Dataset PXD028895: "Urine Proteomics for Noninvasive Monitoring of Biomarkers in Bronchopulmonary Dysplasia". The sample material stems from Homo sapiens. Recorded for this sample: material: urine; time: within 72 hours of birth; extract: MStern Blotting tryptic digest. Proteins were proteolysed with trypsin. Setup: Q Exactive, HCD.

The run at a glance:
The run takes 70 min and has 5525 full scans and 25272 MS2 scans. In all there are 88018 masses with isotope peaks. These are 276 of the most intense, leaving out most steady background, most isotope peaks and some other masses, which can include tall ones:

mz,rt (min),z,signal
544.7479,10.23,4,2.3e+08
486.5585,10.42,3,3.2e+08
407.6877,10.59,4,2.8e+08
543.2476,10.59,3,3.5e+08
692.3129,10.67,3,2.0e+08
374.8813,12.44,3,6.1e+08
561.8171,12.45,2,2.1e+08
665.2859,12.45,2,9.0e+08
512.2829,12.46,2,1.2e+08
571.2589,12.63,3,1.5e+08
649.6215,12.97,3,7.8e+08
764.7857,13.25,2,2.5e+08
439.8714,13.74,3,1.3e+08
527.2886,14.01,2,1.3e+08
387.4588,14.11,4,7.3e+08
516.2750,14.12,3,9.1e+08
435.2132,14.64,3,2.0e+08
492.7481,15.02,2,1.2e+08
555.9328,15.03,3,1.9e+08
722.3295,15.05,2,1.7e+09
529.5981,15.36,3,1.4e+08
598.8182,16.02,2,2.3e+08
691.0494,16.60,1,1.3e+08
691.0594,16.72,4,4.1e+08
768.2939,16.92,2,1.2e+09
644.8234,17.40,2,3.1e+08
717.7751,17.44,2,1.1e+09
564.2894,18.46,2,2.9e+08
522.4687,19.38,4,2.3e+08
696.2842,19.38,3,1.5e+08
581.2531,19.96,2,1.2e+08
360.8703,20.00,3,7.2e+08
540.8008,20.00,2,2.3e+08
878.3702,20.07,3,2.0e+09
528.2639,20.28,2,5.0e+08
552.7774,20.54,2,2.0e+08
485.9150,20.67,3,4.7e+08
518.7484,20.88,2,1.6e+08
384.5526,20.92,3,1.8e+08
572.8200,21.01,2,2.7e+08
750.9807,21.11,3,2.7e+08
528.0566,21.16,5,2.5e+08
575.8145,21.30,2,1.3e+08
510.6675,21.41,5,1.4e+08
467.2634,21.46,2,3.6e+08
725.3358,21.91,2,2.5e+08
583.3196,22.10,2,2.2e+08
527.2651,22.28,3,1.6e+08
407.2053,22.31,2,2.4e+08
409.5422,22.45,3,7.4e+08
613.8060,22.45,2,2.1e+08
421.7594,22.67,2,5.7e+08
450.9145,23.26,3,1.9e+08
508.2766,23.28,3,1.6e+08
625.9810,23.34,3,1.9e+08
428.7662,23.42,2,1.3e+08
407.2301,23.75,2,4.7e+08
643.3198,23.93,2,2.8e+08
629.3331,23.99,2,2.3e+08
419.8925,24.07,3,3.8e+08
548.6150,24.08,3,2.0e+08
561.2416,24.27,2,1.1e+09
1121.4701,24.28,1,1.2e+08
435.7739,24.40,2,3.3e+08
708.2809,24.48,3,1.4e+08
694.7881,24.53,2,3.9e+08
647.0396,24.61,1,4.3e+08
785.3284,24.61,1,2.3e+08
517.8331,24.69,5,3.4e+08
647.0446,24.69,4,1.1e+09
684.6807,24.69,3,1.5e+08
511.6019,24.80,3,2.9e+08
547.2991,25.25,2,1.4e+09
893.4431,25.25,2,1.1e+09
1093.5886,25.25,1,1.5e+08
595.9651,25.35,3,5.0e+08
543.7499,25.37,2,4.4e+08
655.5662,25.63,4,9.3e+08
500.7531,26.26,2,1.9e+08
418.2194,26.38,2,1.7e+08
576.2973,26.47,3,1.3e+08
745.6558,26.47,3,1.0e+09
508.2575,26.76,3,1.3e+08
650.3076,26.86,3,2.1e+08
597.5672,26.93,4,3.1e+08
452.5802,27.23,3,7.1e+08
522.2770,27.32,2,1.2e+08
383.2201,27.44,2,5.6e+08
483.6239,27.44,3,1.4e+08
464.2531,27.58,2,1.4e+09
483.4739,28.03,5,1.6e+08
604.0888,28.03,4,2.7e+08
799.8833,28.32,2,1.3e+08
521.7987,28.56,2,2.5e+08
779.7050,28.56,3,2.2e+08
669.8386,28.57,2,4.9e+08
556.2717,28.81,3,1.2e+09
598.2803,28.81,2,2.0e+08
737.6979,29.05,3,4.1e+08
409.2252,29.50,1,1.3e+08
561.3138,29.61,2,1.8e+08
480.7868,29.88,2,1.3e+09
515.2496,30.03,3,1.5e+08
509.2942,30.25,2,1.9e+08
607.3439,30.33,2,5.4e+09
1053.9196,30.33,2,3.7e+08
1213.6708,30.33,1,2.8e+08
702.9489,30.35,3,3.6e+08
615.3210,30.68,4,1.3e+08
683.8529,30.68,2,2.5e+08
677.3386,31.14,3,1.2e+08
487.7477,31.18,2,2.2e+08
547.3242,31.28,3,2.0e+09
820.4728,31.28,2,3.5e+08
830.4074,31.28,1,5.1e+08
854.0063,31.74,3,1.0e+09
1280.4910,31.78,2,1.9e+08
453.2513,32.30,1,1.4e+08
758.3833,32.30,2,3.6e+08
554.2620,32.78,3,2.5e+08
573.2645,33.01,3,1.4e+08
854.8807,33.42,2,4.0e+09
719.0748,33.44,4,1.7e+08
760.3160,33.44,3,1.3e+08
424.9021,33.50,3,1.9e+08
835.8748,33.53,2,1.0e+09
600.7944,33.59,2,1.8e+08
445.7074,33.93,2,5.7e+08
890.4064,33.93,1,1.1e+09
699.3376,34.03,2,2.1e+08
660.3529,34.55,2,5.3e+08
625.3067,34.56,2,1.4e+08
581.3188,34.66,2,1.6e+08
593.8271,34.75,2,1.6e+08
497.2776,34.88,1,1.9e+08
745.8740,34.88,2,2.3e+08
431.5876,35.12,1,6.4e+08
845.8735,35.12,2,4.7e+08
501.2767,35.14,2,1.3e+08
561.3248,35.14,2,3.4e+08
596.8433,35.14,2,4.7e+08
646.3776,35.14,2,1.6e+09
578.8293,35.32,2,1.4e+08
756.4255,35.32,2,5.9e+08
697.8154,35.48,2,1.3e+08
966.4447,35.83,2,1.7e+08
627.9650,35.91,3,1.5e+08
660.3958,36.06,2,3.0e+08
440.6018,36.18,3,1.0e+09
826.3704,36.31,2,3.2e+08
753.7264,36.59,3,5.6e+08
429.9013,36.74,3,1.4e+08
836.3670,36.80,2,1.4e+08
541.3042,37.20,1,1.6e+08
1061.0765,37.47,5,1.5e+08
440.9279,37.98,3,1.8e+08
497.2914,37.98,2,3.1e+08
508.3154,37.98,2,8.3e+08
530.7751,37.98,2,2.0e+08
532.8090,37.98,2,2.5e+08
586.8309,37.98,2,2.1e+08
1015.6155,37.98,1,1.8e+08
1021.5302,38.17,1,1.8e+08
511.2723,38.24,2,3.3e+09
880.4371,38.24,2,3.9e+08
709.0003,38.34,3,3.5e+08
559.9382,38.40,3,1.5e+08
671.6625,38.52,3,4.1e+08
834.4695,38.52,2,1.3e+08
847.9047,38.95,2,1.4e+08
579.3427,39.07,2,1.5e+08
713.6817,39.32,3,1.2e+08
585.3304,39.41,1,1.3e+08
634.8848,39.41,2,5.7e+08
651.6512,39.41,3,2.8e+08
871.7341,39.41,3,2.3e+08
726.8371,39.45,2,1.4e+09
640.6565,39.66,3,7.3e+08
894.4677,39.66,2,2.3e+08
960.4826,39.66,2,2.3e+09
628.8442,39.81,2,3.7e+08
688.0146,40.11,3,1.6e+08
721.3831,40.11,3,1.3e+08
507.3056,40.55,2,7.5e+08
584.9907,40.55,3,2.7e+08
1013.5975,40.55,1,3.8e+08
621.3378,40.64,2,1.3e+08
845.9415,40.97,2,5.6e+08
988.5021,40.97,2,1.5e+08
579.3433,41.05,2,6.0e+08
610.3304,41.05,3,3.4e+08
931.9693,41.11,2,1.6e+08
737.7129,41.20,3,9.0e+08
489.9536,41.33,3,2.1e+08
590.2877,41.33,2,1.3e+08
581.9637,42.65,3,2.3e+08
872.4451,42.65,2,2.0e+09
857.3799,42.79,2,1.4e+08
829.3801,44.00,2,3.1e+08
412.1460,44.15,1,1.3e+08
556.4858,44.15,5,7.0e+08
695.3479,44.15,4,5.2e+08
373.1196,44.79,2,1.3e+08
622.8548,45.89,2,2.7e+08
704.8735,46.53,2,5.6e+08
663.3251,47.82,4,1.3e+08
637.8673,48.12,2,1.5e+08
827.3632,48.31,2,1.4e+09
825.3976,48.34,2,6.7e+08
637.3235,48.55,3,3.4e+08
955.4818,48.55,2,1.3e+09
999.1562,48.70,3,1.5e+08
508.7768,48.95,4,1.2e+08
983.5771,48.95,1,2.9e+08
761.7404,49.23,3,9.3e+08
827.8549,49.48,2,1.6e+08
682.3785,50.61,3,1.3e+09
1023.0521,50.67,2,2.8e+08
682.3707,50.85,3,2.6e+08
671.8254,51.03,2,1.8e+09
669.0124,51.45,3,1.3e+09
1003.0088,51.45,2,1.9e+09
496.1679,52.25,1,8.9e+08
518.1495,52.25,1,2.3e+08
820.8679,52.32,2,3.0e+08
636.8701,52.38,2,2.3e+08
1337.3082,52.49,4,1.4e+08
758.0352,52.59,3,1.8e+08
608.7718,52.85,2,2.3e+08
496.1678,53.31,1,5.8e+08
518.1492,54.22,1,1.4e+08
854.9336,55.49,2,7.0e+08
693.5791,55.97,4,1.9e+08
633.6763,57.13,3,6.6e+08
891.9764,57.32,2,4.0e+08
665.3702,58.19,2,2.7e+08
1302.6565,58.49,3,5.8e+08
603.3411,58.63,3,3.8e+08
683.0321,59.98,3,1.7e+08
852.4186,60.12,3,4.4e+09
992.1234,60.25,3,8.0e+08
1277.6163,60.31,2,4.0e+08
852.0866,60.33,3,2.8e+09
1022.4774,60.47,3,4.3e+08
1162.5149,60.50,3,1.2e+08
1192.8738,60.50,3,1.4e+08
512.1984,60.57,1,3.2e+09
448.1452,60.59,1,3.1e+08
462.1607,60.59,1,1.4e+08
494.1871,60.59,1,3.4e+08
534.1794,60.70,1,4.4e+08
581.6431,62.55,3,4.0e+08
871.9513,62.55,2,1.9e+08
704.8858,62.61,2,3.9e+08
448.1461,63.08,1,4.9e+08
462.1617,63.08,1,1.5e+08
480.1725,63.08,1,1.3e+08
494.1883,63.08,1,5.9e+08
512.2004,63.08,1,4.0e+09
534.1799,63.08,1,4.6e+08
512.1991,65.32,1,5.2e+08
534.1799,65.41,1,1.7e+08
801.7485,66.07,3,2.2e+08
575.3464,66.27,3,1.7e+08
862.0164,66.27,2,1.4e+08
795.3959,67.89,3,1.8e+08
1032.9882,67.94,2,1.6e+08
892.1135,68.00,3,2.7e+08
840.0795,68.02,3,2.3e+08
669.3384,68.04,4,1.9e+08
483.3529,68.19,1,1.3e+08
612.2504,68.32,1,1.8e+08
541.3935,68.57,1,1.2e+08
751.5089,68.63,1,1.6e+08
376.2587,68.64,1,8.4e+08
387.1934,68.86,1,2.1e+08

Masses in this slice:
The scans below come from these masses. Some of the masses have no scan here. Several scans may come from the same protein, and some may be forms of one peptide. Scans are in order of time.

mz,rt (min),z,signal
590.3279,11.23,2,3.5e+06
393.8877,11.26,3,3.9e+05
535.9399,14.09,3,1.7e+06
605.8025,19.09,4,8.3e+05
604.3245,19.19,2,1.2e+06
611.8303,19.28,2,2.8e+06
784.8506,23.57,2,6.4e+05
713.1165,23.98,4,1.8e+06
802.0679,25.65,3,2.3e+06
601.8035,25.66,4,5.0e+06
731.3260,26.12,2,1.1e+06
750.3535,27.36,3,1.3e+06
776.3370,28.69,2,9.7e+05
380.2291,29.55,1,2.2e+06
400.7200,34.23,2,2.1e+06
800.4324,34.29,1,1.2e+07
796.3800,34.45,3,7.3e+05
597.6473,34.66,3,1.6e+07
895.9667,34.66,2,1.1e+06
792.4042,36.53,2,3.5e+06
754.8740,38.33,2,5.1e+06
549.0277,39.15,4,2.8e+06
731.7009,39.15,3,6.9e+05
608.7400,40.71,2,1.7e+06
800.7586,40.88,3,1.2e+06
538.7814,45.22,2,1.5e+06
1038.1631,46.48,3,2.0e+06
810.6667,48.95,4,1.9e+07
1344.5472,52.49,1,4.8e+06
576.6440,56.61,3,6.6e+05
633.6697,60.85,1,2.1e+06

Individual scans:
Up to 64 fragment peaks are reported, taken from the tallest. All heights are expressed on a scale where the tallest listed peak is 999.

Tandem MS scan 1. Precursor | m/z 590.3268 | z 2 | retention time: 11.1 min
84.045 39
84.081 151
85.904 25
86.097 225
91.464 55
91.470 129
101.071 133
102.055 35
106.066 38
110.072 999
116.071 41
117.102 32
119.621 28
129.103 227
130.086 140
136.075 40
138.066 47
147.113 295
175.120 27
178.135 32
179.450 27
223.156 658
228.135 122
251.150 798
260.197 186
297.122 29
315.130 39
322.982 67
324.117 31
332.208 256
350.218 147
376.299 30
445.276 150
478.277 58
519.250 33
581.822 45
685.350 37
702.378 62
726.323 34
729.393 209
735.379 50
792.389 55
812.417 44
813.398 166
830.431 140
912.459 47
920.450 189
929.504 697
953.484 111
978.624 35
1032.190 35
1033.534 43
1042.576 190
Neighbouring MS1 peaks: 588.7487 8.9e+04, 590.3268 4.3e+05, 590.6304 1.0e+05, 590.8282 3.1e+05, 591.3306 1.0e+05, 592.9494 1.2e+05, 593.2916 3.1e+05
Plausible peptides:
  HLVQQEGQLK | 99%
Source protein: Involucrin (IVL, P07476)
Annotation: 147.113 = y1 +K, 260.197 = y2 +L, 445.276 = y4 +GQ, 702.378 = y6 +QE, 830.431 = y7 +Q, 929.504 = y8 +V, 1042.576 = y9 +L, 251.150 = b2 +HL, 350.218 = b3 +V, 478.277 = b4 +Q, 735.379 = b6 +QE, 792.389 = b7 +G, 920.450 = b8 +Q, 1033.534 = b9 +L, 129.103 = y1-H2O, 130.086 = y1-NH3, 685.350 = y6-NH3, 812.417 = y7-H2O, 332.208 = b3-H2O, 223.156 = a2, 228.135 = internal VQ, 315.130 = internal QEG, 84.045 = Imm-E-H2O, 84.081 = Imm-K-NH3, 86.097 = Imm-L/I, 101.071 = Imm-Q, 102.055 = Imm-E, 110.072 = Imm-H

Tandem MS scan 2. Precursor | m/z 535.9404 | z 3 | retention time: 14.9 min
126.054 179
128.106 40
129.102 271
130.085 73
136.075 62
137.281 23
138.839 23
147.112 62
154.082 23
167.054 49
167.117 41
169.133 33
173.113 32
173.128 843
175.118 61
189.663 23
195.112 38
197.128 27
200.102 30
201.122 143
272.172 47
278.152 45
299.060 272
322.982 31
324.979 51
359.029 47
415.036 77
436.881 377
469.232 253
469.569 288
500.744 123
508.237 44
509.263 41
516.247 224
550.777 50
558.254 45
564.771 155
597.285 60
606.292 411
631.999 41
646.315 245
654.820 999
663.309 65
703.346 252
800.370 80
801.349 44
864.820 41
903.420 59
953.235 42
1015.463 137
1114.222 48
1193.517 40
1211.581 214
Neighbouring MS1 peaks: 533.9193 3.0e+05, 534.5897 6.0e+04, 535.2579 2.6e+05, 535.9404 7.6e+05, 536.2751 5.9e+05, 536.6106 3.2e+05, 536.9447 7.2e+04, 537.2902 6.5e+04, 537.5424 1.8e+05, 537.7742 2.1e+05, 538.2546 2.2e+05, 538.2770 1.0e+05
Plausible peptides:
  TVPPPVNTHQEQMK | 99%
Source protein: Involucrin (IVL, P07476)
Annotation: 147.112 = y1 +K, 278.152 = y2 +M, 663.309 = y5 +QEQ, 800.370 = y6 +H, 1015.463 = y8 +NT, 508.237 = y8++, 1211.581 = y10 +PV, 606.292 = y10++, 654.820 = y11++ +P, 436.881 = y11+++, 703.346 = y12++ +P, 469.232 = y12+++, 201.122 = b2 +TV, 129.102 = y1-H2O, 130.085 = y1-NH3, 597.285 = y10-H2O++, 646.315 = y11-NH3++, 173.128 = a2, 167.117 = internal PP-CO, 169.133 = internal VP-CO, 195.112 = internal PP, 197.128 = internal VP, 469.569 = y12+++ iso1

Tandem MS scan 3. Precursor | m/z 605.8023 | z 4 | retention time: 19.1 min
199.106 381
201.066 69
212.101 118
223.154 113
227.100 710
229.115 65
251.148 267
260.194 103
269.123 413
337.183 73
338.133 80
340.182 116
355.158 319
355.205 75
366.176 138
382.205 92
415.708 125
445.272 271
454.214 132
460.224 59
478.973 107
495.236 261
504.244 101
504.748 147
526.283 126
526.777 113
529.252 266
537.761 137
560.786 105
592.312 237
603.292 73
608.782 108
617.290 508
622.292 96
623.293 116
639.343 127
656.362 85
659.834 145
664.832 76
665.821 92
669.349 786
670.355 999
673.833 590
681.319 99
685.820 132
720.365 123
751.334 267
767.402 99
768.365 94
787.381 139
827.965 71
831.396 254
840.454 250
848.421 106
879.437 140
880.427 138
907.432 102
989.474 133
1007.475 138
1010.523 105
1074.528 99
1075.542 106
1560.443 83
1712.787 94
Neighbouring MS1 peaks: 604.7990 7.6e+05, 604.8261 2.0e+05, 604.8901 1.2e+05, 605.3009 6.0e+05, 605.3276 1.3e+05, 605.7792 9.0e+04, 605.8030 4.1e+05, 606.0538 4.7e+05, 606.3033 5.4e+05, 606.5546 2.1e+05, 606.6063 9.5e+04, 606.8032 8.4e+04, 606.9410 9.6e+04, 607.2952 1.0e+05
Plausible peptides:
  HLDQQEKQPELPEQQM(ox)GQLK | 99%
Source protein: Involucrin (IVL, P07476)
Annotation: 260.194 = y2 +LK, 445.272 = y4 +GQ, 592.312 = y5 +M(ox), 720.365 = y6 +Q, 848.421 = y7 +Q, 1074.528 = y9 +PE, 537.761 = y9++, 251.148 = b2 +HL, 366.176 = b3 +D, 622.292 = b5 +QQ, 751.334 = b6 +E, 1007.475 = b8 +KQ, 504.244 = b8++, 617.290 = b10++ +PE, 673.833 = b11++ +L, 656.362 = y6-CH4SO, 831.396 = y7-NH3, 1010.523 = y9-CH4SO, 529.252 = y9-NH3++, 989.474 = b8-H2O, 495.236 = b8-H2O++, 608.782 = b10-NH3++, 664.832 = b11-H2O++, 223.154 = a2, 340.182 = internal PEL, 355.158 = internal QPE

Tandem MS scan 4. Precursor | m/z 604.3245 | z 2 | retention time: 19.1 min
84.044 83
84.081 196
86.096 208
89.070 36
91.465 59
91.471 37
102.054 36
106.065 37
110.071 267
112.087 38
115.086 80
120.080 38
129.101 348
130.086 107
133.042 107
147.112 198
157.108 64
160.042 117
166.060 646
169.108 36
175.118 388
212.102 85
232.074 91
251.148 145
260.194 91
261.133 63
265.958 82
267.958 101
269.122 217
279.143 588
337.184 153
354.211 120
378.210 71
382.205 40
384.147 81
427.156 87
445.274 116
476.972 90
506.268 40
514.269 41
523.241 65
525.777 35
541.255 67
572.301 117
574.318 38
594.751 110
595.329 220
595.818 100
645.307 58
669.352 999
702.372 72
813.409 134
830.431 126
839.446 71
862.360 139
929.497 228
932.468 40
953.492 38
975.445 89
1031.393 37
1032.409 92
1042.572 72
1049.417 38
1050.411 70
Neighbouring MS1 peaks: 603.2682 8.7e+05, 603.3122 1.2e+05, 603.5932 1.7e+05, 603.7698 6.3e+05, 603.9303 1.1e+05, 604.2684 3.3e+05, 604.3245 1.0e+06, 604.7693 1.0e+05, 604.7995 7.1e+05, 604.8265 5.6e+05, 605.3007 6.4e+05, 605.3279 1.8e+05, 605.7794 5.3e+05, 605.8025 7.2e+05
Against scan 1, the neutral mass is about 28.00 Da heavier. Recurring here: that scan's y1, y2, y4, y6, y7, y8 and y9. Moved by the same mass: scan 1's b2 to 279.143, b3 to 378.210, b4 to 506.268.
Plausible peptides:
  (fo)-HLVQQEGQLK | 90%
Source protein: Involucrin (IVL, P07476)
Annotation: 147.112 = y1 +K, 260.194 = y2 +L, 445.274 = y4 +GQ, 574.318 = y5 +E, 702.372 = y6 +Q, 830.431 = y7 +Q, 929.497 = y8 +V, 1042.572 = y9 +L, 166.060 = b1 +(fo)-H, 279.143 = b2 +L, 378.210 = b3 +V, 506.268 = b4 +Q, 129.101 = y1-H2O, 130.086 = y1-NH3, 813.409 = y7-NH3, 261.133 = b2-H2O, 251.148 = a2, 84.044 = Imm-E-H2O, 84.081 = Imm-K-NH3, 86.096 = Imm-L/I, 102.054 = Imm-E, 110.071 = Imm-H

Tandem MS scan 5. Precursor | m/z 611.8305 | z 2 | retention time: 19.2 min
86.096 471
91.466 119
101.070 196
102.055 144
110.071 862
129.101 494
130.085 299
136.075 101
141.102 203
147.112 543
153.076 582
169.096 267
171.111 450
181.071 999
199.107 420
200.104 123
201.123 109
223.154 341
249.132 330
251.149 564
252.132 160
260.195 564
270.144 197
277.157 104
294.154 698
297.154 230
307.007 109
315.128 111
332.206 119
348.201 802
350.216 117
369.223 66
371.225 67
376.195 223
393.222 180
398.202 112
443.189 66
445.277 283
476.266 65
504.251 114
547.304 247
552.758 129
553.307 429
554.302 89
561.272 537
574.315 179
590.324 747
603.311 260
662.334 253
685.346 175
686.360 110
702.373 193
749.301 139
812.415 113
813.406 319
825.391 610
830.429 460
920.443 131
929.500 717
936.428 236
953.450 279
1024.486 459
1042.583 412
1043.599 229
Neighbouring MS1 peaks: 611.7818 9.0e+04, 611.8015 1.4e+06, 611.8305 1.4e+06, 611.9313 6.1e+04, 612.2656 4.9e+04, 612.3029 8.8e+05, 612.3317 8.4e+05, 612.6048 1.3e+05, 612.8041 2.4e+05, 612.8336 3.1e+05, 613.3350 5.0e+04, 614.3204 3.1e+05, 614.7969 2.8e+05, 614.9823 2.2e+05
Compared with scan 1, this peptide measures about 43.01 Da heavier. Shared peaks include scan 1's y1, y2, y4, y6, y7, y8 and y9. Shifted by that mass: scan 1's b2 to 294.154, b3 to 393.222.
Plausible peptides:
  (carb)-HLVQQEGQLK | 90%
Source protein: Involucrin (IVL, P07476)
Annotation: 147.112 = y1 +K, 260.195 = y2 +L, 445.277 = y4 +GQ, 574.315 = y5 +E, 702.373 = y6 +Q, 830.429 = y7 +Q, 929.500 = y8 +V, 1042.583 = y9 +L, 181.071 = b1 +(carb)-H, 294.154 = b2 +L, 393.222 = b3 +V, 129.101 = y1-H2O, 130.085 = y1-NH3, 371.225 = y3-NH3, 685.346 = y6-NH3, 812.415 = y7-H2O, 813.406 = y7-NH3, 504.251 = b4-NH3, 153.076 = a1, 603.311 = prec-NH3++, 315.128 = internal QEG, 443.189 = internal QQEG, 86.096 = Imm-L/I, 101.070 = Imm-Q, 102.055 = Imm-E, 110.071 = Imm-H

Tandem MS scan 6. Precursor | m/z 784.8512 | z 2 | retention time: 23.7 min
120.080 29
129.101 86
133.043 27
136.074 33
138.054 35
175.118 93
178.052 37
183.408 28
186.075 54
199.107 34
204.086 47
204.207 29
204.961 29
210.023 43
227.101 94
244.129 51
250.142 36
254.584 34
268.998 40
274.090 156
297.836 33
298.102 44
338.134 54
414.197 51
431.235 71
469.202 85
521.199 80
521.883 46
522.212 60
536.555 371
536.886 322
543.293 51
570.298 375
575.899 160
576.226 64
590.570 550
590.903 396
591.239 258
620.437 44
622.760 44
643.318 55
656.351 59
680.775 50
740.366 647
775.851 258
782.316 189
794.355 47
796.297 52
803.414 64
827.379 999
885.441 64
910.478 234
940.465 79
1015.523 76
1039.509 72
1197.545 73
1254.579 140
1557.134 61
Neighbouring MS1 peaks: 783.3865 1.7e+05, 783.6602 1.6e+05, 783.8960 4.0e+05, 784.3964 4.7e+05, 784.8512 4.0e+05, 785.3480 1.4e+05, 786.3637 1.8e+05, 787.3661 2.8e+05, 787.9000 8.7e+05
Plausible peptides:
  QGEGPC(cam)LPC(cam)PPNSR | 99%
Source protein: Ephrin type-B receptor 3 (EPHB3, P54753)
Annotation: 175.118 = y1 +R, 570.298 = y5, 827.379 = y7 +PC(cam), 414.197 = y7++, 940.465 = y8 +L, 1197.545 = y10 +PC(cam), 1254.579 = y11 +G, 469.202 = b5, 298.102 = b3-NH3, 133.043 = Imm-C(cam)

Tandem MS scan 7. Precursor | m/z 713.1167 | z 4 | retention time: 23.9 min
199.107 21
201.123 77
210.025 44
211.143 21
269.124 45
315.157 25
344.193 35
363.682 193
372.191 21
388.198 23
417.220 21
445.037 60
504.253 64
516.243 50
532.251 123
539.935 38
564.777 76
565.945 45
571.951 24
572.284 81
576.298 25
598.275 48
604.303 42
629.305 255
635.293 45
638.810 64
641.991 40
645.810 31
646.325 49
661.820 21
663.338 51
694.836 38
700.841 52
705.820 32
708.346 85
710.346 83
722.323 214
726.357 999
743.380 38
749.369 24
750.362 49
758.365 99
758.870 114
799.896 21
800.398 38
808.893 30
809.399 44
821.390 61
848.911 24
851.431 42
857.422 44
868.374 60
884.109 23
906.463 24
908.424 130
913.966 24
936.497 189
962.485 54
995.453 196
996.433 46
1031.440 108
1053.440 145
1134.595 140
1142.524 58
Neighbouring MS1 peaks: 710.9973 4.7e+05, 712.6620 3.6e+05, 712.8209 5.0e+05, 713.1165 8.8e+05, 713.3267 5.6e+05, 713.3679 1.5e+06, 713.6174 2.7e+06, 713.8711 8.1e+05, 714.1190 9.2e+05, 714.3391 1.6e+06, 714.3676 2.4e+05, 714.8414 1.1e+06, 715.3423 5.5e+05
Plausible peptides:
  TVPPPVNTHQEQMKQPTPLPPPC(cam)QK | 90%
Source protein: Involucrin (IVL, P07476)
Annotation: 532.251 = y4, 629.305 = y5 +P, 315.157 = y5++, 726.357 = y6 +P, 363.682 = y6++, 936.497 = y8 +PL, 1134.595 = y10 +PT, 851.431 = y22+++, 201.123 = b2 +TV, 199.107 = internal PT, 211.143 = internal PL, 388.198 = internal QMK, 646.325 = internal PPVNTH

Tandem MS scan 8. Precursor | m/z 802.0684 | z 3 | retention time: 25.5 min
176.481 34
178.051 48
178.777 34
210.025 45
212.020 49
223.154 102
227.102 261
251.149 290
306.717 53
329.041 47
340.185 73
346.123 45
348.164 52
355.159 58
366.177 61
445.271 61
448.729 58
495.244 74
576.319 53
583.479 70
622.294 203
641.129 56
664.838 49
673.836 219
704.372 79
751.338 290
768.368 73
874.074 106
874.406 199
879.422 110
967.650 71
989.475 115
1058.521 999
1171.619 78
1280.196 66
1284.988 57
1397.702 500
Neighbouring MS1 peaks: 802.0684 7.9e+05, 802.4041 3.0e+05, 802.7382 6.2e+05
Relative to scan 3, the neutral mass is about 16.00 Da lighter. Shared peaks include scan 3's b2, b3, b5, b6, b11++ and y4. Shifted by that mass: that scan's y5 to 576.319, y6 to 704.372, y9 to 1058.521.
Plausible peptides:
  HLDQQEKQPELPEQQMGQLK | 99%
Source protein: Involucrin (IVL, P07476)
Annotation: 445.271 = y4, 576.319 = y5 +M, 704.372 = y6 +Q, 1058.521 = y9 +PEQ, 1171.619 = y10 +L, 1397.702 = y12 +PE, 251.149 = b2 +HL, 366.177 = b3 +D, 622.294 = b5 +QQ, 751.338 = b6 +E, 879.422 = b7 +K, 673.836 = b11++, 348.164 = b3-H2O, 989.475 = b8-H2O, 495.244 = b8-H2O++, 664.838 = b11-H2O++, 223.154 = a2, 227.102 = internal PE, 340.185 = internal PEL, 355.159 = internal QPE

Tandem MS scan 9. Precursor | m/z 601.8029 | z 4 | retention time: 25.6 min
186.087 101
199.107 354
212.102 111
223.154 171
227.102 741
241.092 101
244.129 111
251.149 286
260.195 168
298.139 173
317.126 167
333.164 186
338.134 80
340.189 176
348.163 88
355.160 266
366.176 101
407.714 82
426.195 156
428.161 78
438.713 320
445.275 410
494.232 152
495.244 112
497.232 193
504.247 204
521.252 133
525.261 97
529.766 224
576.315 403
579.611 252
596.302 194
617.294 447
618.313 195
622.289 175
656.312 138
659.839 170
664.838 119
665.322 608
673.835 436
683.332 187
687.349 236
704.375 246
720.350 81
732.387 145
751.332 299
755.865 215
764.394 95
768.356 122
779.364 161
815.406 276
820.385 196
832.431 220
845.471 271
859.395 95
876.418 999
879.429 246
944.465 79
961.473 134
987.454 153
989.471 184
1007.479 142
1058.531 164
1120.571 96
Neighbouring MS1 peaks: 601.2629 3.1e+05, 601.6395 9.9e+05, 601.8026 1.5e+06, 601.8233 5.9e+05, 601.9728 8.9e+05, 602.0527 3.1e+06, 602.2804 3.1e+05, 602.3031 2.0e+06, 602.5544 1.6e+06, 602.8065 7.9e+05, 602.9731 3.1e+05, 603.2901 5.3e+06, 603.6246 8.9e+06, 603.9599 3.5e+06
The same neutral mass as scan 8, in a different charge state and at about the same time. Recurring here: that scan's b5, b6, b7, b11++, y4, y5, y6 and y9.
Plausible peptides:
  HLDQQEKQPELPEQQMGQLK | 99%
Source protein: Involucrin (IVL, P07476)
Annotation: 260.195 = y2 +LK, 445.275 = y4 +GQ, 576.315 = y5 +M, 704.375 = y6 +Q, 832.431 = y7 +Q, 961.473 = y8 +E, 1058.531 = y9 +P, 529.766 = y9++, 251.149 = b2 +HL, 366.176 = b3 +D, 494.232 = b4 +Q, 622.289 = b5 +Q, 751.332 = b6 +E, 879.429 = b7 +K, 1007.479 = b8 +Q, 504.247 = b8++, 617.294 = b10++ +PE, 673.835 = b11++ +L, 687.349 = y6-NH3, 815.406 = y7-NH3, 521.252 = y9-NH3++, 348.163 = b3-H2O, 989.471 = b8-H2O, 495.244 = b8-H2O++, 665.322 = b11-NH3++, 223.154 = a2, 186.087 = internal GQ, 199.107 = internal PE-CO, 227.102 = internal PE, 317.126 = internal QMG, 355.160 = internal QPE

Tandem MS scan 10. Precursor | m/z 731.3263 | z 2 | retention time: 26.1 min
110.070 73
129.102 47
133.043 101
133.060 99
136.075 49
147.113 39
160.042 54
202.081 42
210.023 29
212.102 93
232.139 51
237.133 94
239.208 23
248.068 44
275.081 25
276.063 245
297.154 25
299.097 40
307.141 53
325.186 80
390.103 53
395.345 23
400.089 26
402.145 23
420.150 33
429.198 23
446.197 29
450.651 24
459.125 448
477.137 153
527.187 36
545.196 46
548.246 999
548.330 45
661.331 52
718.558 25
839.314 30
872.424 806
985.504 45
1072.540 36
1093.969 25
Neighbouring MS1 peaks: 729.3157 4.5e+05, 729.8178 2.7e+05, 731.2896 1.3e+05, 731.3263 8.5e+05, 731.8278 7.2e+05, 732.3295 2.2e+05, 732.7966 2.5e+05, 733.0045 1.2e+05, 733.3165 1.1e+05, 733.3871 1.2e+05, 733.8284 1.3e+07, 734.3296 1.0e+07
Plausible peptides:
  DC(cam)NSIPNIPGSC(cam)K | 99%
Source protein: Ephrin type-B receptor 3 (EPHB3, P54753)
Annotation: 147.113 = y1 +K, 307.141 = y2 +C(cam), 548.246 = y5 +PGS, 661.331 = y6 +I, 872.424 = y8 +PN, 985.504 = y9 +I, 1072.540 = y10 +S, 276.063 = b2 +DC(cam), 390.103 = b3 +N, 477.137 = b4 +S, 129.102 = y1-H2O, 459.125 = b4-H2O, 248.068 = a2, 202.081 = internal NS, 212.102 = internal PN, 275.081 = internal C(cam)N, 325.186 = internal IPN, 402.145 = internal PGSC(cam), 133.043 = Imm-C(cam)

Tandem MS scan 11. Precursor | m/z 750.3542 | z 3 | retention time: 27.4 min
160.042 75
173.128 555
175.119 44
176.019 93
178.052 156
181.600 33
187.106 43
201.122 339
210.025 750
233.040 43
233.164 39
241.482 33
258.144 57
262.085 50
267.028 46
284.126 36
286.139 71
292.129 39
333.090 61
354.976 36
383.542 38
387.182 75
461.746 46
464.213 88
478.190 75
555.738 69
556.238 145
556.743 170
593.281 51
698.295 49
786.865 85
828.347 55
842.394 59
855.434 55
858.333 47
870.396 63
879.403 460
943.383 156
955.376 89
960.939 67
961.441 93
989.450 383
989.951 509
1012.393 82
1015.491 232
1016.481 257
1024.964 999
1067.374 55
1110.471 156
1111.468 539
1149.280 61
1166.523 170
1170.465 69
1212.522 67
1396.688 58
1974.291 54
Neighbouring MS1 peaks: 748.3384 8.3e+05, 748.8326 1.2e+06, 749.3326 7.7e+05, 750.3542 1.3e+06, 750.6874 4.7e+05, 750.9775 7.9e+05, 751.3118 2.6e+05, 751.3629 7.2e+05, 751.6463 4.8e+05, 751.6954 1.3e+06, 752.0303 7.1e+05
Plausible peptides:
  TVAGYGQYSRPAEFETTSER | 90%
Source protein: Ephrin type-B receptor 3 (EPHB3, P54753)
Annotation: 175.119 = y1 +R, 593.281 = y5, 1166.523 = y10, 786.865 = y13++ +YSR, 960.939 = y16++ +YGQ, 989.450 = y17++ +G, 1024.964 = y18++ +A, 201.122 = b2 +TV, 879.403 = b16++, 842.394 = y14-NH3++, 870.396 = b16-H2O++, 173.128 = a2, 292.129 = internal AGY, 961.441 = y16++ iso1, 989.951 = y17++ iso1

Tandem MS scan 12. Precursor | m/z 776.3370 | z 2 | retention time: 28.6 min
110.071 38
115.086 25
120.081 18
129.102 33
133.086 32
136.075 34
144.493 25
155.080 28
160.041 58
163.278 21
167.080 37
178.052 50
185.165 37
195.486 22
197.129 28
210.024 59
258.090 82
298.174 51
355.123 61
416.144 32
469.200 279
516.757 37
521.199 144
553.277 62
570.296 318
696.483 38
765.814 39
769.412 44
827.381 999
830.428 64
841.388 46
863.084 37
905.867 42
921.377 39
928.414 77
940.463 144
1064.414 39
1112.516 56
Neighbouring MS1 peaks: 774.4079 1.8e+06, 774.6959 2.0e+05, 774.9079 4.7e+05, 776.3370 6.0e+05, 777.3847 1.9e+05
Relative to scan 6, this peptide measures about 17.03 Da lighter. Recurring here: that scan's y5, y7 and y8.
Plausible peptides:
  (pyro)-QGEGPC(cam)LPC(cam)PPNSR | 90%
Source protein: Ephrin type-B receptor 3 (EPHB3, P54753)
Annotation: 570.296 = y5, 827.381 = y7 +PC(cam), 940.463 = y8 +L, 355.123 = b4, 553.277 = y5-NH3, 155.080 = internal GP, 258.090 = internal PC(cam)

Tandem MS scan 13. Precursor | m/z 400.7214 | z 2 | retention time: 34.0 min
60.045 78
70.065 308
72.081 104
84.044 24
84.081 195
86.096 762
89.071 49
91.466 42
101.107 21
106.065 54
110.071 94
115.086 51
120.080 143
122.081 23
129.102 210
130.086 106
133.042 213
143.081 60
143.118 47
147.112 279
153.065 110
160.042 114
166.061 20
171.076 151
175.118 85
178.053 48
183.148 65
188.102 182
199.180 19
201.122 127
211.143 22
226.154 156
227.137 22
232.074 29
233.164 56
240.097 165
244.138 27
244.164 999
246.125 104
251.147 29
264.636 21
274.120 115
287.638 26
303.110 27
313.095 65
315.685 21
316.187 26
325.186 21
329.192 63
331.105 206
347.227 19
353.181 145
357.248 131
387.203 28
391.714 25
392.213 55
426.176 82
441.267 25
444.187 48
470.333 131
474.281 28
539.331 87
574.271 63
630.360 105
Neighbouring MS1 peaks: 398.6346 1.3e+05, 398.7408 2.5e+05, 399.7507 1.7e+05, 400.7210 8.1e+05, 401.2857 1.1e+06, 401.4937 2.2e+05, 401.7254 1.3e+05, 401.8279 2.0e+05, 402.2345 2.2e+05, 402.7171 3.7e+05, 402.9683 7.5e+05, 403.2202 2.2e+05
Plausible peptides:
  TPMNLPK | 85%
Source protein: Kelch-like protein 2 (KLHL2, O95198)
Annotation: 147.112 = y1 +K, 244.164 = y2 +P, 357.248 = y3 +L, 444.187 = b4, 129.102 = y1-H2O, 130.086 = y1-NH3, 226.154 = y2-H2O, 227.137 = y2-NH3, 426.176 = b4-H2O, 391.714 = prec-H2O++, 392.213 = prec-NH3++, 183.148 = internal LP-CO, 211.143 = internal LP, 325.186 = internal NLP, 70.065 = Imm-P, 84.081 = Imm-K-NH3, 86.096 = Imm-L/I, 101.107 = Imm-K

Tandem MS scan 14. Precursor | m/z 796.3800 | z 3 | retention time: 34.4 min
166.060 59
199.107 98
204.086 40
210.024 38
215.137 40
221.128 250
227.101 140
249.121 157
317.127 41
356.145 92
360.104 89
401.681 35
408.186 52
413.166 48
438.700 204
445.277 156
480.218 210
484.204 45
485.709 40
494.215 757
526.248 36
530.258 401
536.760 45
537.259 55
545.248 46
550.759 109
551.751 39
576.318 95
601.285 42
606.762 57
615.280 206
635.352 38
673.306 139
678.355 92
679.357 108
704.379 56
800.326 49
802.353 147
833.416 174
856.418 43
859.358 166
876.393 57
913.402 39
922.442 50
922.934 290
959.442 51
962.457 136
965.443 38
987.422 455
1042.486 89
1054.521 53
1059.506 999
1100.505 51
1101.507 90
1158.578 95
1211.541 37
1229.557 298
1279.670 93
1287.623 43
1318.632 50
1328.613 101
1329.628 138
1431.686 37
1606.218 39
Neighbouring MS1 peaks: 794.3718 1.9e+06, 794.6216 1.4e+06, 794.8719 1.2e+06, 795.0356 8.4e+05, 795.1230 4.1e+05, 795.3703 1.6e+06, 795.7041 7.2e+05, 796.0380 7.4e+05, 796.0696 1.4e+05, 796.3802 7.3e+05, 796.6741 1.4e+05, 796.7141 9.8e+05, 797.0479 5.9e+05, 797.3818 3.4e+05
Plausible peptides:
  (fo)-HLEHQEGQLEVPEEQMGQLK | 90%
Source protein: Involucrin (IVL, P07476)
Annotation: 445.277 = y4, 576.318 = y5 +M, 704.379 = y6 +Q, 833.416 = y7 +E, 962.457 = y8 +E, 1059.506 = y9 +P, 530.258 = y9++, 1158.578 = y10 +V, 1287.623 = y11 +E, 166.060 = b1 +(fo)-H, 408.186 = b3 +LE, 545.248 = b4 +H, 673.306 = b5 +Q, 802.353 = b6 +E, 401.681 = b6++, 859.358 = b7 +G, 987.422 = b8 +Q, 494.215 = b8++, 1100.505 = b9 +L, 550.759 = b9++, 1229.557 = b10 +E, 615.280 = b10++, 1328.613 = b11 +V, 1042.486 = y9-NH3, 485.709 = b8-NH3++, 1211.541 = b10-H2O, 606.762 = b10-NH3++, 199.107 = internal PE-CO, 227.101 = internal PE, 317.127 = internal QMG, 356.145 = internal PEE, 484.204 = internal PEEQ

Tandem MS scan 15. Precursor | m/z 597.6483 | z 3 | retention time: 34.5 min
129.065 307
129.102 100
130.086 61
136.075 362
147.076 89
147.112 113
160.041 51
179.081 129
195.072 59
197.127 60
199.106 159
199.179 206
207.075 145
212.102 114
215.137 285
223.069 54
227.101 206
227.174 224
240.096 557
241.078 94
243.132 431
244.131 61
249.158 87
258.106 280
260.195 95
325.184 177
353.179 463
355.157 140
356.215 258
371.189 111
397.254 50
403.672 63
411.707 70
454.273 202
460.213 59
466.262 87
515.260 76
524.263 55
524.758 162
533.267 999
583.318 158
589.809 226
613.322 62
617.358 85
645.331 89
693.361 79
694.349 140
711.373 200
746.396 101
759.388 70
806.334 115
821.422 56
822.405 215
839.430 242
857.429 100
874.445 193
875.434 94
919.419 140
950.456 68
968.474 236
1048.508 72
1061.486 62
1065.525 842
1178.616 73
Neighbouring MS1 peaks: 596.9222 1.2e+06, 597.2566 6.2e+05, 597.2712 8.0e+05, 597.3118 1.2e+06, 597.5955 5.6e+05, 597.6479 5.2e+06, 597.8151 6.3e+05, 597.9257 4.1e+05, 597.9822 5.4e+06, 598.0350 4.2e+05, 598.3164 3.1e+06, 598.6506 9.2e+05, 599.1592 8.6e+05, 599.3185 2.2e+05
Plausible peptides:
  EQLLELPEQQEGHLK | 99%
Source protein: Involucrin (IVL, P07476)
Annotation: 147.112 = y1 +K, 260.195 = y2 +L, 397.254 = y3 +H, 454.273 = y4 +G, 583.318 = y5 +E, 711.373 = y6 +Q, 839.430 = y7 +Q, 968.474 = y8 +E, 1065.525 = y9 +P, 533.267 = y9++, 1178.616 = y10 +L, 589.809 = y10++, 258.106 = b2 +EQ, 371.189 = b3 +L, 613.322 = b5 +LE, 129.102 = y1-H2O, 130.086 = y1-NH3, 693.361 = y6-H2O, 694.349 = y6-NH3, 821.422 = y7-H2O, 822.405 = y7-NH3, 411.707 = y7-NH3++, 950.456 = y8-H2O, 1048.508 = y9-NH3, 524.263 = y9-H2O++, 524.758 = y9-NH3++, 645.331 = y11-H2O++, 240.096 = b2-H2O, 241.078 = b2-NH3, 353.179 = b3-H2O, 466.262 = b4-H2O, 199.106 = internal PE-CO, 199.179 = internal LL-CO, 215.137 = internal LE-CO, 227.101 = internal PE, 227.174 = internal LL, 243.132 = internal LE, 355.157 = internal PEQ, 356.215 = internal LLE

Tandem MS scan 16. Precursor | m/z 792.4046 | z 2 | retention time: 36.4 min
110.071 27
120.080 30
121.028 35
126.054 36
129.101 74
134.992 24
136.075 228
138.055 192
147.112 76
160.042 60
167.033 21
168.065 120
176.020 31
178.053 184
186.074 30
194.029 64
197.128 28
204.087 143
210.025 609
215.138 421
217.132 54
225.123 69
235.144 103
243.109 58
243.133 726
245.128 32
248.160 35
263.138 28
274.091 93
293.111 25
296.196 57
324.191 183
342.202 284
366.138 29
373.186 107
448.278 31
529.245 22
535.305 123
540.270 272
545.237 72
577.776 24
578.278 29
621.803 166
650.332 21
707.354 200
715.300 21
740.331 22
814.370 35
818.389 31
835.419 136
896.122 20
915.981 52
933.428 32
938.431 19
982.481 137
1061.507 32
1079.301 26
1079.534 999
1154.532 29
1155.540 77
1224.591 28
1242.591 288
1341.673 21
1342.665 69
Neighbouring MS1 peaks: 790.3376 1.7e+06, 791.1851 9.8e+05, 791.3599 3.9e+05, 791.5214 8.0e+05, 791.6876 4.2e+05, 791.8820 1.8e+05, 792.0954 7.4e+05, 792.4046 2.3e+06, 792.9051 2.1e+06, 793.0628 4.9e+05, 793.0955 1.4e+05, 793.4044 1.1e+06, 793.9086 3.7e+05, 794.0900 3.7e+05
Plausible peptides:
  EIVYPFQGDSTVTK | 99%
Source protein: Ly6/PLAUR domain-containing protein 2 (LYPD2, Q6UXB3)
Annotation: 147.112 = y1 +K, 248.160 = y2 +T, 448.278 = y4 +TV, 535.305 = y5 +S, 650.332 = y6 +D, 707.354 = y7 +G, 835.419 = y8 +Q, 982.481 = y9 +F, 1079.534 = y10 +P, 540.270 = y10++, 1242.591 = y11 +Y, 621.803 = y11++, 1341.673 = y12 +V, 243.133 = b2 +EI, 342.202 = b3 +V, 129.101 = y1-H2O, 818.389 = y8-NH3, 1224.591 = y11-H2O, 225.123 = b2-H2O, 324.191 = b3-H2O, 215.138 = a2, 217.132 = internal PF-CO, 235.144 = internal VY-CO, 245.128 = internal PF, 263.138 = internal VY, 373.186 = internal PFQ, 545.237 = internal PFQGD, 120.080 = Imm-F, 136.075 = Imm-Y

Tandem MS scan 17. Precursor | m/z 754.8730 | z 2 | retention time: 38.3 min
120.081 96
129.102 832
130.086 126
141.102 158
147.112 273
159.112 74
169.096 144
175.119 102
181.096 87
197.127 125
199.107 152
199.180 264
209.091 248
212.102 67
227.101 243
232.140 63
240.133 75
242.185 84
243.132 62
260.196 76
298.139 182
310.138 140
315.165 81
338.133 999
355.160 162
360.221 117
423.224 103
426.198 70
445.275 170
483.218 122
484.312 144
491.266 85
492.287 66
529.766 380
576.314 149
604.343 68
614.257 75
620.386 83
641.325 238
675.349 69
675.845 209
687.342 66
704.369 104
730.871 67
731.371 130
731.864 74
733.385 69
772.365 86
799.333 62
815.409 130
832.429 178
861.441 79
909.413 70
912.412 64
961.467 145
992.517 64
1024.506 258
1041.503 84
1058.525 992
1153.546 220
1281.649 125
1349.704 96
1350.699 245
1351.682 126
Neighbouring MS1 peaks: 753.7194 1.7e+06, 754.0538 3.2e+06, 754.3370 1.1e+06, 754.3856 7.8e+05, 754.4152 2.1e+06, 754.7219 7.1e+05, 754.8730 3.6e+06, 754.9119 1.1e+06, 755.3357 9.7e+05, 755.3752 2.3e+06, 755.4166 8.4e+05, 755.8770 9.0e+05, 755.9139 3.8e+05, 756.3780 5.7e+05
Against scan 9, this peptide measures about 895.45 Da lighter. The peaks in common include scan 9's y2, y4, y5, y6, y7, y8, y9 and y9++.
Plausible peptides:
  (pyro)-QPELPEQQMGQLK | 99%
Source protein: Involucrin (IVL, P07476)
Annotation: 147.112 = y1 +K, 260.196 = y2 +L, 445.275 = y4 +GQ, 576.314 = y5 +M, 704.369 = y6 +Q, 832.429 = y7 +Q, 961.467 = y8 +E, 1058.525 = y9 +P, 529.766 = y9++, 209.091 = b2 +(pyro)-QP, 338.133 = b3 +E, 129.102 = y1-H2O, 130.086 = y1-NH3, 242.185 = y2-H2O, 687.342 = y6-NH3, 815.409 = y7-NH3, 1041.503 = y9-NH3, 181.096 = a2, 310.138 = a3, 199.107 = internal PE-CO, 227.101 = internal PE, 243.132 = internal EL, 355.160 = internal PEQ, 483.218 = internal PEQQ, 614.257 = internal PEQQM
Looks chimeric with: LLKEYQELMNVK (2+, m/z 754.42): 360.221 = y3, 484.312 = b4, 604.343 = y5, 733.385 = y6, 861.441 = y7, 1024.506 = y8, 1153.546 = y9, 1281.649 = y10

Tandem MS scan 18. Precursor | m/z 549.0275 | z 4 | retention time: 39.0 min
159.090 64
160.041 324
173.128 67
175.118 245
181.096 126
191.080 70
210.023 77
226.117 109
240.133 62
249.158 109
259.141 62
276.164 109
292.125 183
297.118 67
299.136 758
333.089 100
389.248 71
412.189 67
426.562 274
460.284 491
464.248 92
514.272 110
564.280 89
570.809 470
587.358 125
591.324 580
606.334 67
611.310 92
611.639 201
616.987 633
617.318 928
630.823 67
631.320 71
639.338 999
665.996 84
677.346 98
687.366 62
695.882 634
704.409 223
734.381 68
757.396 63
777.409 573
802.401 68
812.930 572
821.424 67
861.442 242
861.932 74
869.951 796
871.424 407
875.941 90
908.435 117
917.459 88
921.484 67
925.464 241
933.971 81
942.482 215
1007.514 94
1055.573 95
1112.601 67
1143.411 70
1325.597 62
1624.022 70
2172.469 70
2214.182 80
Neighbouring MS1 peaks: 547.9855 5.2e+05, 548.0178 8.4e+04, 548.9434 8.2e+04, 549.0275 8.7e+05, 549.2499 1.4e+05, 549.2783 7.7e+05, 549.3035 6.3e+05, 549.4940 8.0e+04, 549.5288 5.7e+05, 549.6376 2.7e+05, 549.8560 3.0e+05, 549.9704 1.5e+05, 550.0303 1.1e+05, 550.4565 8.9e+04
Plausible peptides:
  YYQNAYLHLRPFYSTTR | 99%
Source protein: Alpha-2-macroglobulin-like protein 1 (A2ML1, A8K2U0)
Annotation: 175.118 = y1 +R, 276.164 = y2 +T, 464.248 = y4 +ST, 871.424 = y7 +PFY, 514.272 = y8++ +R, 570.809 = y9++ +L, 639.338 = y10++ +H, 426.562 = y10+++, 695.882 = y11++ +L, 777.409 = y12++ +Y, 812.930 = y13++ +A, 869.951 = y14++ +N, 933.971 = y15++ +Q, 677.346 = y16+++ +Y, 259.141 = y2-NH3, 630.823 = y10-NH3++, 687.366 = y11-NH3++, 861.442 = y14-NH3++, 925.464 = y15-NH3++, 299.136 = a2, 292.125 = internal YQ, 631.320 = y10-NH3++ iso1
Looks chimeric with: KAPQLTSSELMAITR (3+, m/z 549.30): 389.248 = y3, 460.284 = y4, 591.324 = y5, 704.409 = y6, 942.482 = b9, 1007.514 = y9, 1055.573 = b10

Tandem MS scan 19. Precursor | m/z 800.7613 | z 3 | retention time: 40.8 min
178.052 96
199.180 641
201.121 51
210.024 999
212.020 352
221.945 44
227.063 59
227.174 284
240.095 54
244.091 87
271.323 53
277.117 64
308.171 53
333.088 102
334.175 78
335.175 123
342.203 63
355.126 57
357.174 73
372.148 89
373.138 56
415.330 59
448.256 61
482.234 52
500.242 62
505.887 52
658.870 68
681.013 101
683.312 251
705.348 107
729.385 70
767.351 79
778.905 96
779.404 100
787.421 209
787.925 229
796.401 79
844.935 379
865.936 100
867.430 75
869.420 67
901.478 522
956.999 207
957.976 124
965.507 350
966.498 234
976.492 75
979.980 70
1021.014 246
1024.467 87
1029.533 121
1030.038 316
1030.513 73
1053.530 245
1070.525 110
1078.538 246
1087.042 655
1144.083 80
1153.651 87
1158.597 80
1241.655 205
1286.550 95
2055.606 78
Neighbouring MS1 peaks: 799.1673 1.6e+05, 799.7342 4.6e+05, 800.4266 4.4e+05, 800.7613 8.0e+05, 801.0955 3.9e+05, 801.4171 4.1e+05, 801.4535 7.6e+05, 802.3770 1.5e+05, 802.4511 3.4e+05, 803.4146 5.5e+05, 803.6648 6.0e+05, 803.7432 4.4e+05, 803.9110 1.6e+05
Plausible peptides:
  LLDQQLDQELVKRDEQLGMK as its M+1 isotope | 99%
Source protein: Involucrin (IVL, P07476)
Annotation: 335.175 = y3 +GMK, 448.256 = y4 +L, 705.348 = y6 +EQ, 976.492 = y8 +RD, 658.870 = y11++ +LVK, 787.421 = y13++ +QE, 844.935 = y14++ +D, 901.478 = y15++ +L, 965.507 = y16++ +Q, 1029.533 = y17++ +Q, 1087.042 = y18++ +D, 227.174 = b2 +LL, 342.203 = b3 +D, 778.905 = y13-NH3++, 956.999 = y16-NH3++, 1021.014 = y17-NH3++, 1078.538 = y18-NH3++, 199.180 = a2, 244.091 = internal DQ, 357.174 = internal LDQ, 372.148 = internal DQQ, 779.404 = y13-NH3++ iso1, 787.925 = y13++ iso1, 1030.038 = y17++ iso1

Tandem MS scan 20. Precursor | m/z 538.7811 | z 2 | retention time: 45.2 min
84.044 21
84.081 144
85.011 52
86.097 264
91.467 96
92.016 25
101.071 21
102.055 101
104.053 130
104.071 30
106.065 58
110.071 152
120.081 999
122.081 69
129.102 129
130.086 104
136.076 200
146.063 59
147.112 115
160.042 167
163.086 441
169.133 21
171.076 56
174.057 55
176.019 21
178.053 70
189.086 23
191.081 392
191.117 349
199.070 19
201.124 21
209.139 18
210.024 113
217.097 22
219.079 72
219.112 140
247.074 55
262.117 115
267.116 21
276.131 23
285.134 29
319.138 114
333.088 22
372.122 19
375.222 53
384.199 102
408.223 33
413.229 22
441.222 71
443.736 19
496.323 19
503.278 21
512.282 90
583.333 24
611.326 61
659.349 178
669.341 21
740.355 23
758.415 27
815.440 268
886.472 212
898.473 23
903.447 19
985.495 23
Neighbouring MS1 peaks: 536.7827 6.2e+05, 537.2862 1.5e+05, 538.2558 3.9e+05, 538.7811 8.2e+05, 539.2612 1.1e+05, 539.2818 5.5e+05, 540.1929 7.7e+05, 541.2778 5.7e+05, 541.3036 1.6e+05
Plausible peptides:
  (carb)-FAGVFHVEK | 85%
Source protein: CD44 antigen (CD44, P16070)
Annotation: 147.112 = y1 +K, 375.222 = y3 +VE, 512.282 = y4 +H, 659.349 = y5 +F, 758.415 = y6 +V, 815.440 = y7 +G, 408.223 = y7++, 886.472 = y8 +A, 443.736 = y8++, 191.081 = b1 +(carb)-F, 262.117 = b2 +A, 319.138 = b3 +G, 129.102 = y1-H2O, 130.086 = y1-NH3, 163.086 = a1, 285.134 = internal FH, 384.199 = internal VFH, 441.222 = internal GVFH, 84.044 = Imm-E-H2O, 84.081 = Imm-K-NH3, 102.055 = Imm-E, 110.071 = Imm-H, 120.081 = Imm-F

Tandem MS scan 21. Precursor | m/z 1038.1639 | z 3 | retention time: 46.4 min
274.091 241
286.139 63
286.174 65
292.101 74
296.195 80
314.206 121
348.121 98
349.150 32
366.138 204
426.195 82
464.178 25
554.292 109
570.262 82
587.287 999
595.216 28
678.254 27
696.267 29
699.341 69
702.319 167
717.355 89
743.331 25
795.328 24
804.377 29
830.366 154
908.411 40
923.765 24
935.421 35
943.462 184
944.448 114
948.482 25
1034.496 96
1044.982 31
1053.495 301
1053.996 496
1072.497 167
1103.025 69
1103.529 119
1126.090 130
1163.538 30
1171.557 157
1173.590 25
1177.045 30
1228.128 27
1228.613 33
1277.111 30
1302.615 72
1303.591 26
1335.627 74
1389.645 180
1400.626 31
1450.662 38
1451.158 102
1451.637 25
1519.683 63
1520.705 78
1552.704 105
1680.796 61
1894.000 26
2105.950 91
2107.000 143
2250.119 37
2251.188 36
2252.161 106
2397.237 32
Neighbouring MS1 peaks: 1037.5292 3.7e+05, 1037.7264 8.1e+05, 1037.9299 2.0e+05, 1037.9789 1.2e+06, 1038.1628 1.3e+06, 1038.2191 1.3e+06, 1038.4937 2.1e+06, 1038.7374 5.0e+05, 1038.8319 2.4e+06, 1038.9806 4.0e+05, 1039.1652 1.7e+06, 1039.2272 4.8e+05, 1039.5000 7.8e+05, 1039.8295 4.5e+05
Plausible peptides:
  IVTMDSNFVPVNDKYSMVELQDPNSNR | 99%
Source protein: Alpha-2-macroglobulin-like protein 1 (A2ML1, A8K2U0)
Annotation: 587.287 = y5, 702.319 = y6 +D, 830.366 = y7 +Q, 943.462 = y8 +L, 1072.497 = y9 +E, 1171.557 = y10 +V, 1302.615 = y11 +M, 1389.645 = y12 +S, 1552.704 = y13 +Y, 1680.796 = y14 +K, 1053.495 = y18++, 1103.025 = y19++ +V, 1277.111 = y22++ +SNF, 1450.662 = y25++ +TMD, 314.206 = b3 +IVT, 908.411 = b8, 570.262 = y5-NH3, 1044.982 = y18-NH3++, 296.195 = b3-H2O, 743.331 = b7-H2O, 1303.591 = b23-NH3++, 348.121 = internal TMD, 349.150 = internal SNF, 426.195 = internal PVND, 464.178 = internal DSNF, 554.292 = internal PVNDK, 717.355 = internal PVNDKY, 1053.996 = y18++ iso1, 1103.529 = y19++ iso1, 1451.158 = y25++ iso1

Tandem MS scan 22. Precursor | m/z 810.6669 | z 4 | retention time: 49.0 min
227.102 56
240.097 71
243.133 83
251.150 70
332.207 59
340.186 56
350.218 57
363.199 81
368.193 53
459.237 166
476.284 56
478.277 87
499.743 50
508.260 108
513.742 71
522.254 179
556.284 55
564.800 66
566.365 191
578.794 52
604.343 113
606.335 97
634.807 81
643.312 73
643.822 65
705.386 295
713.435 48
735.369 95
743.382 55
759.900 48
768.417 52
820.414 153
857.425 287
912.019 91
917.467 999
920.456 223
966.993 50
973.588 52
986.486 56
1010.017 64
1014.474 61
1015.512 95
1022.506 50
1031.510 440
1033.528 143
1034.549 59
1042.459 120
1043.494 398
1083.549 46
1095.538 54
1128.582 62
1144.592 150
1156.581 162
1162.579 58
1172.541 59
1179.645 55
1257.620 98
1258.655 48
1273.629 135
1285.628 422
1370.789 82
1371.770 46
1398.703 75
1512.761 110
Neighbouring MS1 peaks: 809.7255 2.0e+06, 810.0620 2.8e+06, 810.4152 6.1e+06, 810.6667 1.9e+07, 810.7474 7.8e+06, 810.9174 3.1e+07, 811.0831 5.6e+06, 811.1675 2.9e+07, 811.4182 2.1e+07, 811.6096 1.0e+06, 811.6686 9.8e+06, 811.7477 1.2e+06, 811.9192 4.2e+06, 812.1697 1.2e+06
Plausible peptides:
  HLVQQEGQLEQQERQVEHLEQQVGQLK as its M+1 isotope | 35%
  HLVQQEGQLEQ(deam)QERQVEHLEQQVGQLK | 15%
  HLVQQEGQLEQQERQ(deam)VEHLEQQVGQLK | 15%
  HLVQQEGQLEQQ(deam)ERQVEHLEQQVGQLK | 15%
Source protein: Involucrin (IVL, P07476), if the peptide is right
Annotation, taking the likeliest candidate: 1179.645 = y10, 768.417 = y13++ +QVE, 1034.549 = y26+++, 251.150 = b2 +HL, 350.218 = b3 +V, 478.277 = b4 +Q, 606.335 = b5 +Q, 735.369 = b6 +E, 368.193 = b6++, 920.456 = b8 +GQ, 1033.528 = b9 +L, 1162.579 = b10 +E, 1031.510 = b26+++, 759.900 = y13-NH3++, 332.207 = b3-H2O, 1015.512 = b9-H2O, 508.260 = b9-H2O++, 1273.629 = b11-NH3

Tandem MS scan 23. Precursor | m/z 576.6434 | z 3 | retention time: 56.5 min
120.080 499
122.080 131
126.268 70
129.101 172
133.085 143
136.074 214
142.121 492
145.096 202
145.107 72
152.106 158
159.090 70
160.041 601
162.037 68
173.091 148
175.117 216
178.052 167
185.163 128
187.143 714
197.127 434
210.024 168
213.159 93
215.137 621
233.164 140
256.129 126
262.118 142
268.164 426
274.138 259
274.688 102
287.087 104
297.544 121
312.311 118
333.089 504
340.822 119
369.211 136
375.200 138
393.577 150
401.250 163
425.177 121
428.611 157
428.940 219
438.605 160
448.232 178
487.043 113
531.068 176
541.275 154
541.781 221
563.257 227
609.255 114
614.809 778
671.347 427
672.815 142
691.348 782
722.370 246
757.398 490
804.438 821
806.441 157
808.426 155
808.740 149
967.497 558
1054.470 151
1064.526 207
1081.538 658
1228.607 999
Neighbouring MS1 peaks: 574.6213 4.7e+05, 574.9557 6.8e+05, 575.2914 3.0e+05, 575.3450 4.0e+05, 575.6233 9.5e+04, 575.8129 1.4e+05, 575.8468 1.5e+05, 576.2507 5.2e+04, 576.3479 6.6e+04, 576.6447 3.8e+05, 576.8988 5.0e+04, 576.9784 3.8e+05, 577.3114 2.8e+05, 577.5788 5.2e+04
Plausible peptides:
  LTATIFNYLKDC(cam)IR | 99%
Source protein: Alpha-2-macroglobulin-like protein 1 (A2ML1, A8K2U0)
Annotation: 175.117 = y1 +R, 448.232 = y3 +C(cam)I, 563.257 = y4 +D, 691.348 = y5 +K, 804.438 = y6 +L, 967.497 = y7 +Y, 1081.538 = y8 +N, 541.275 = y8++, 1228.607 = y9 +F, 614.809 = y9++, 671.347 = y10++ +I, 757.398 = y12++ +AT, 215.137 = b2 +LT, 1064.526 = y8-NH3, 197.127 = b2-H2O, 268.164 = b3-H2O, 369.211 = b4-H2O, 187.143 = a2, 145.096 = internal TA-CO, 173.091 = internal TA, 256.129 = internal TAT-H2O, 262.118 = internal FN, 274.138 = internal TAT, 375.200 = internal IFN, 425.177 = internal FNY, 120.080 = Imm-F, 136.074 = Imm-Y

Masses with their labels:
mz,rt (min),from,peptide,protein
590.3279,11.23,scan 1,HLVQQEGQLK,IVL
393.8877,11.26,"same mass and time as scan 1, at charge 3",HLVQQEGQLK,IVL
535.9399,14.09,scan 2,TVPPPVNTHQEQMK,IVL
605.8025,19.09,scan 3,HLDQQEKQPELPEQQM(ox)GQLK,IVL
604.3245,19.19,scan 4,(fo)-HLVQQEGQLK,IVL
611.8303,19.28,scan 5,(carb)-HLVQQEGQLK,IVL
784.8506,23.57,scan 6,QGEGPC(cam)LPC(cam)PPNSR,EPHB3
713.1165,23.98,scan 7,TVPPPVNTHQEQMKQPTPLPPPC(cam)QK,IVL
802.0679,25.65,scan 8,HLDQQEKQPELPEQQMGQLK,IVL
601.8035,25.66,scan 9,HLDQQEKQPELPEQQMGQLK,IVL
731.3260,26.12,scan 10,DC(cam)NSIPNIPGSC(cam)K,EPHB3
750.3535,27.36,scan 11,TVAGYGQYSRPAEFETTSER,EPHB3
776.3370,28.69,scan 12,(pyro)-QGEGPC(cam)LPC(cam)PPNSR,EPHB3
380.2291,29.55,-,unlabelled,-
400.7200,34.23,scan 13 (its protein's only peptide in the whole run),TPMNLPK,KLHL2 (rests on one peptide)
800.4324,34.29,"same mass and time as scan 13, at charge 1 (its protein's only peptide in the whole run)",TPMNLPK,KLHL2 (rests on one peptide)
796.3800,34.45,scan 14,(fo)-HLEHQEGQLEVPEEQMGQLK,IVL
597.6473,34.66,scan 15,EQLLELPEQQEGHLK,IVL
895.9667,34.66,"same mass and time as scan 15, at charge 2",EQLLELPEQQEGHLK,IVL
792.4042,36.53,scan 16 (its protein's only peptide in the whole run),EIVYPFQGDSTVTK,LYPD2 (rests on one peptide)
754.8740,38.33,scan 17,(pyro)-QPELPEQQMGQLK,IVL
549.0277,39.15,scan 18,YYQNAYLHLRPFYSTTR,A2ML1
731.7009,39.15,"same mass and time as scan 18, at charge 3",YYQNAYLHLRPFYSTTR,A2ML1
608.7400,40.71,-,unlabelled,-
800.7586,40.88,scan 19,LLDQQLDQELVKRDEQLGMK as its M+1 isotope,IVL
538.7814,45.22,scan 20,(carb)-FAGVFHVEK,CD44
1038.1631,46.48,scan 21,IVTMDSNFVPVNDKYSMVELQDPNSNR,A2ML1
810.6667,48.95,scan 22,HLVQQEGQLEQQERQVEHLEQQVGQLK as its M+1 isotope (only a guess),"IVL, if the peptide is right"
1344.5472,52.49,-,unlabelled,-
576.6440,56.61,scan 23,LTATIFNYLKDC(cam)IR,A2ML1
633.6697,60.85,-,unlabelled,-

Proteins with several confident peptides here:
- Scans 1, 2, 3, 4, 5, 7, 8, 9, 14, 15, 17 and 19: 8 peptides of Involucrin (IVL, P07476). These scans cover residues 22-46, 129-148, 150-164, 265-284, 295-314 and 395-404 of its 585 residues. Scan 22 may belong here too.
- Scans 6, 10, 11 and 12: 3 peptides of Ephrin type-B receptor 3 (EPHB3, P54753). These scans cover residues 115-127, 296-309 and 527-546 of its 998 residues.
- Scans 18, 21 and 23: 3 peptides of Alpha-2-macroglobulin-like protein 1 (A2ML1, A8K2U0). These scans cover residues 141-167, 434-450 and 808-821 of its 1454 residues.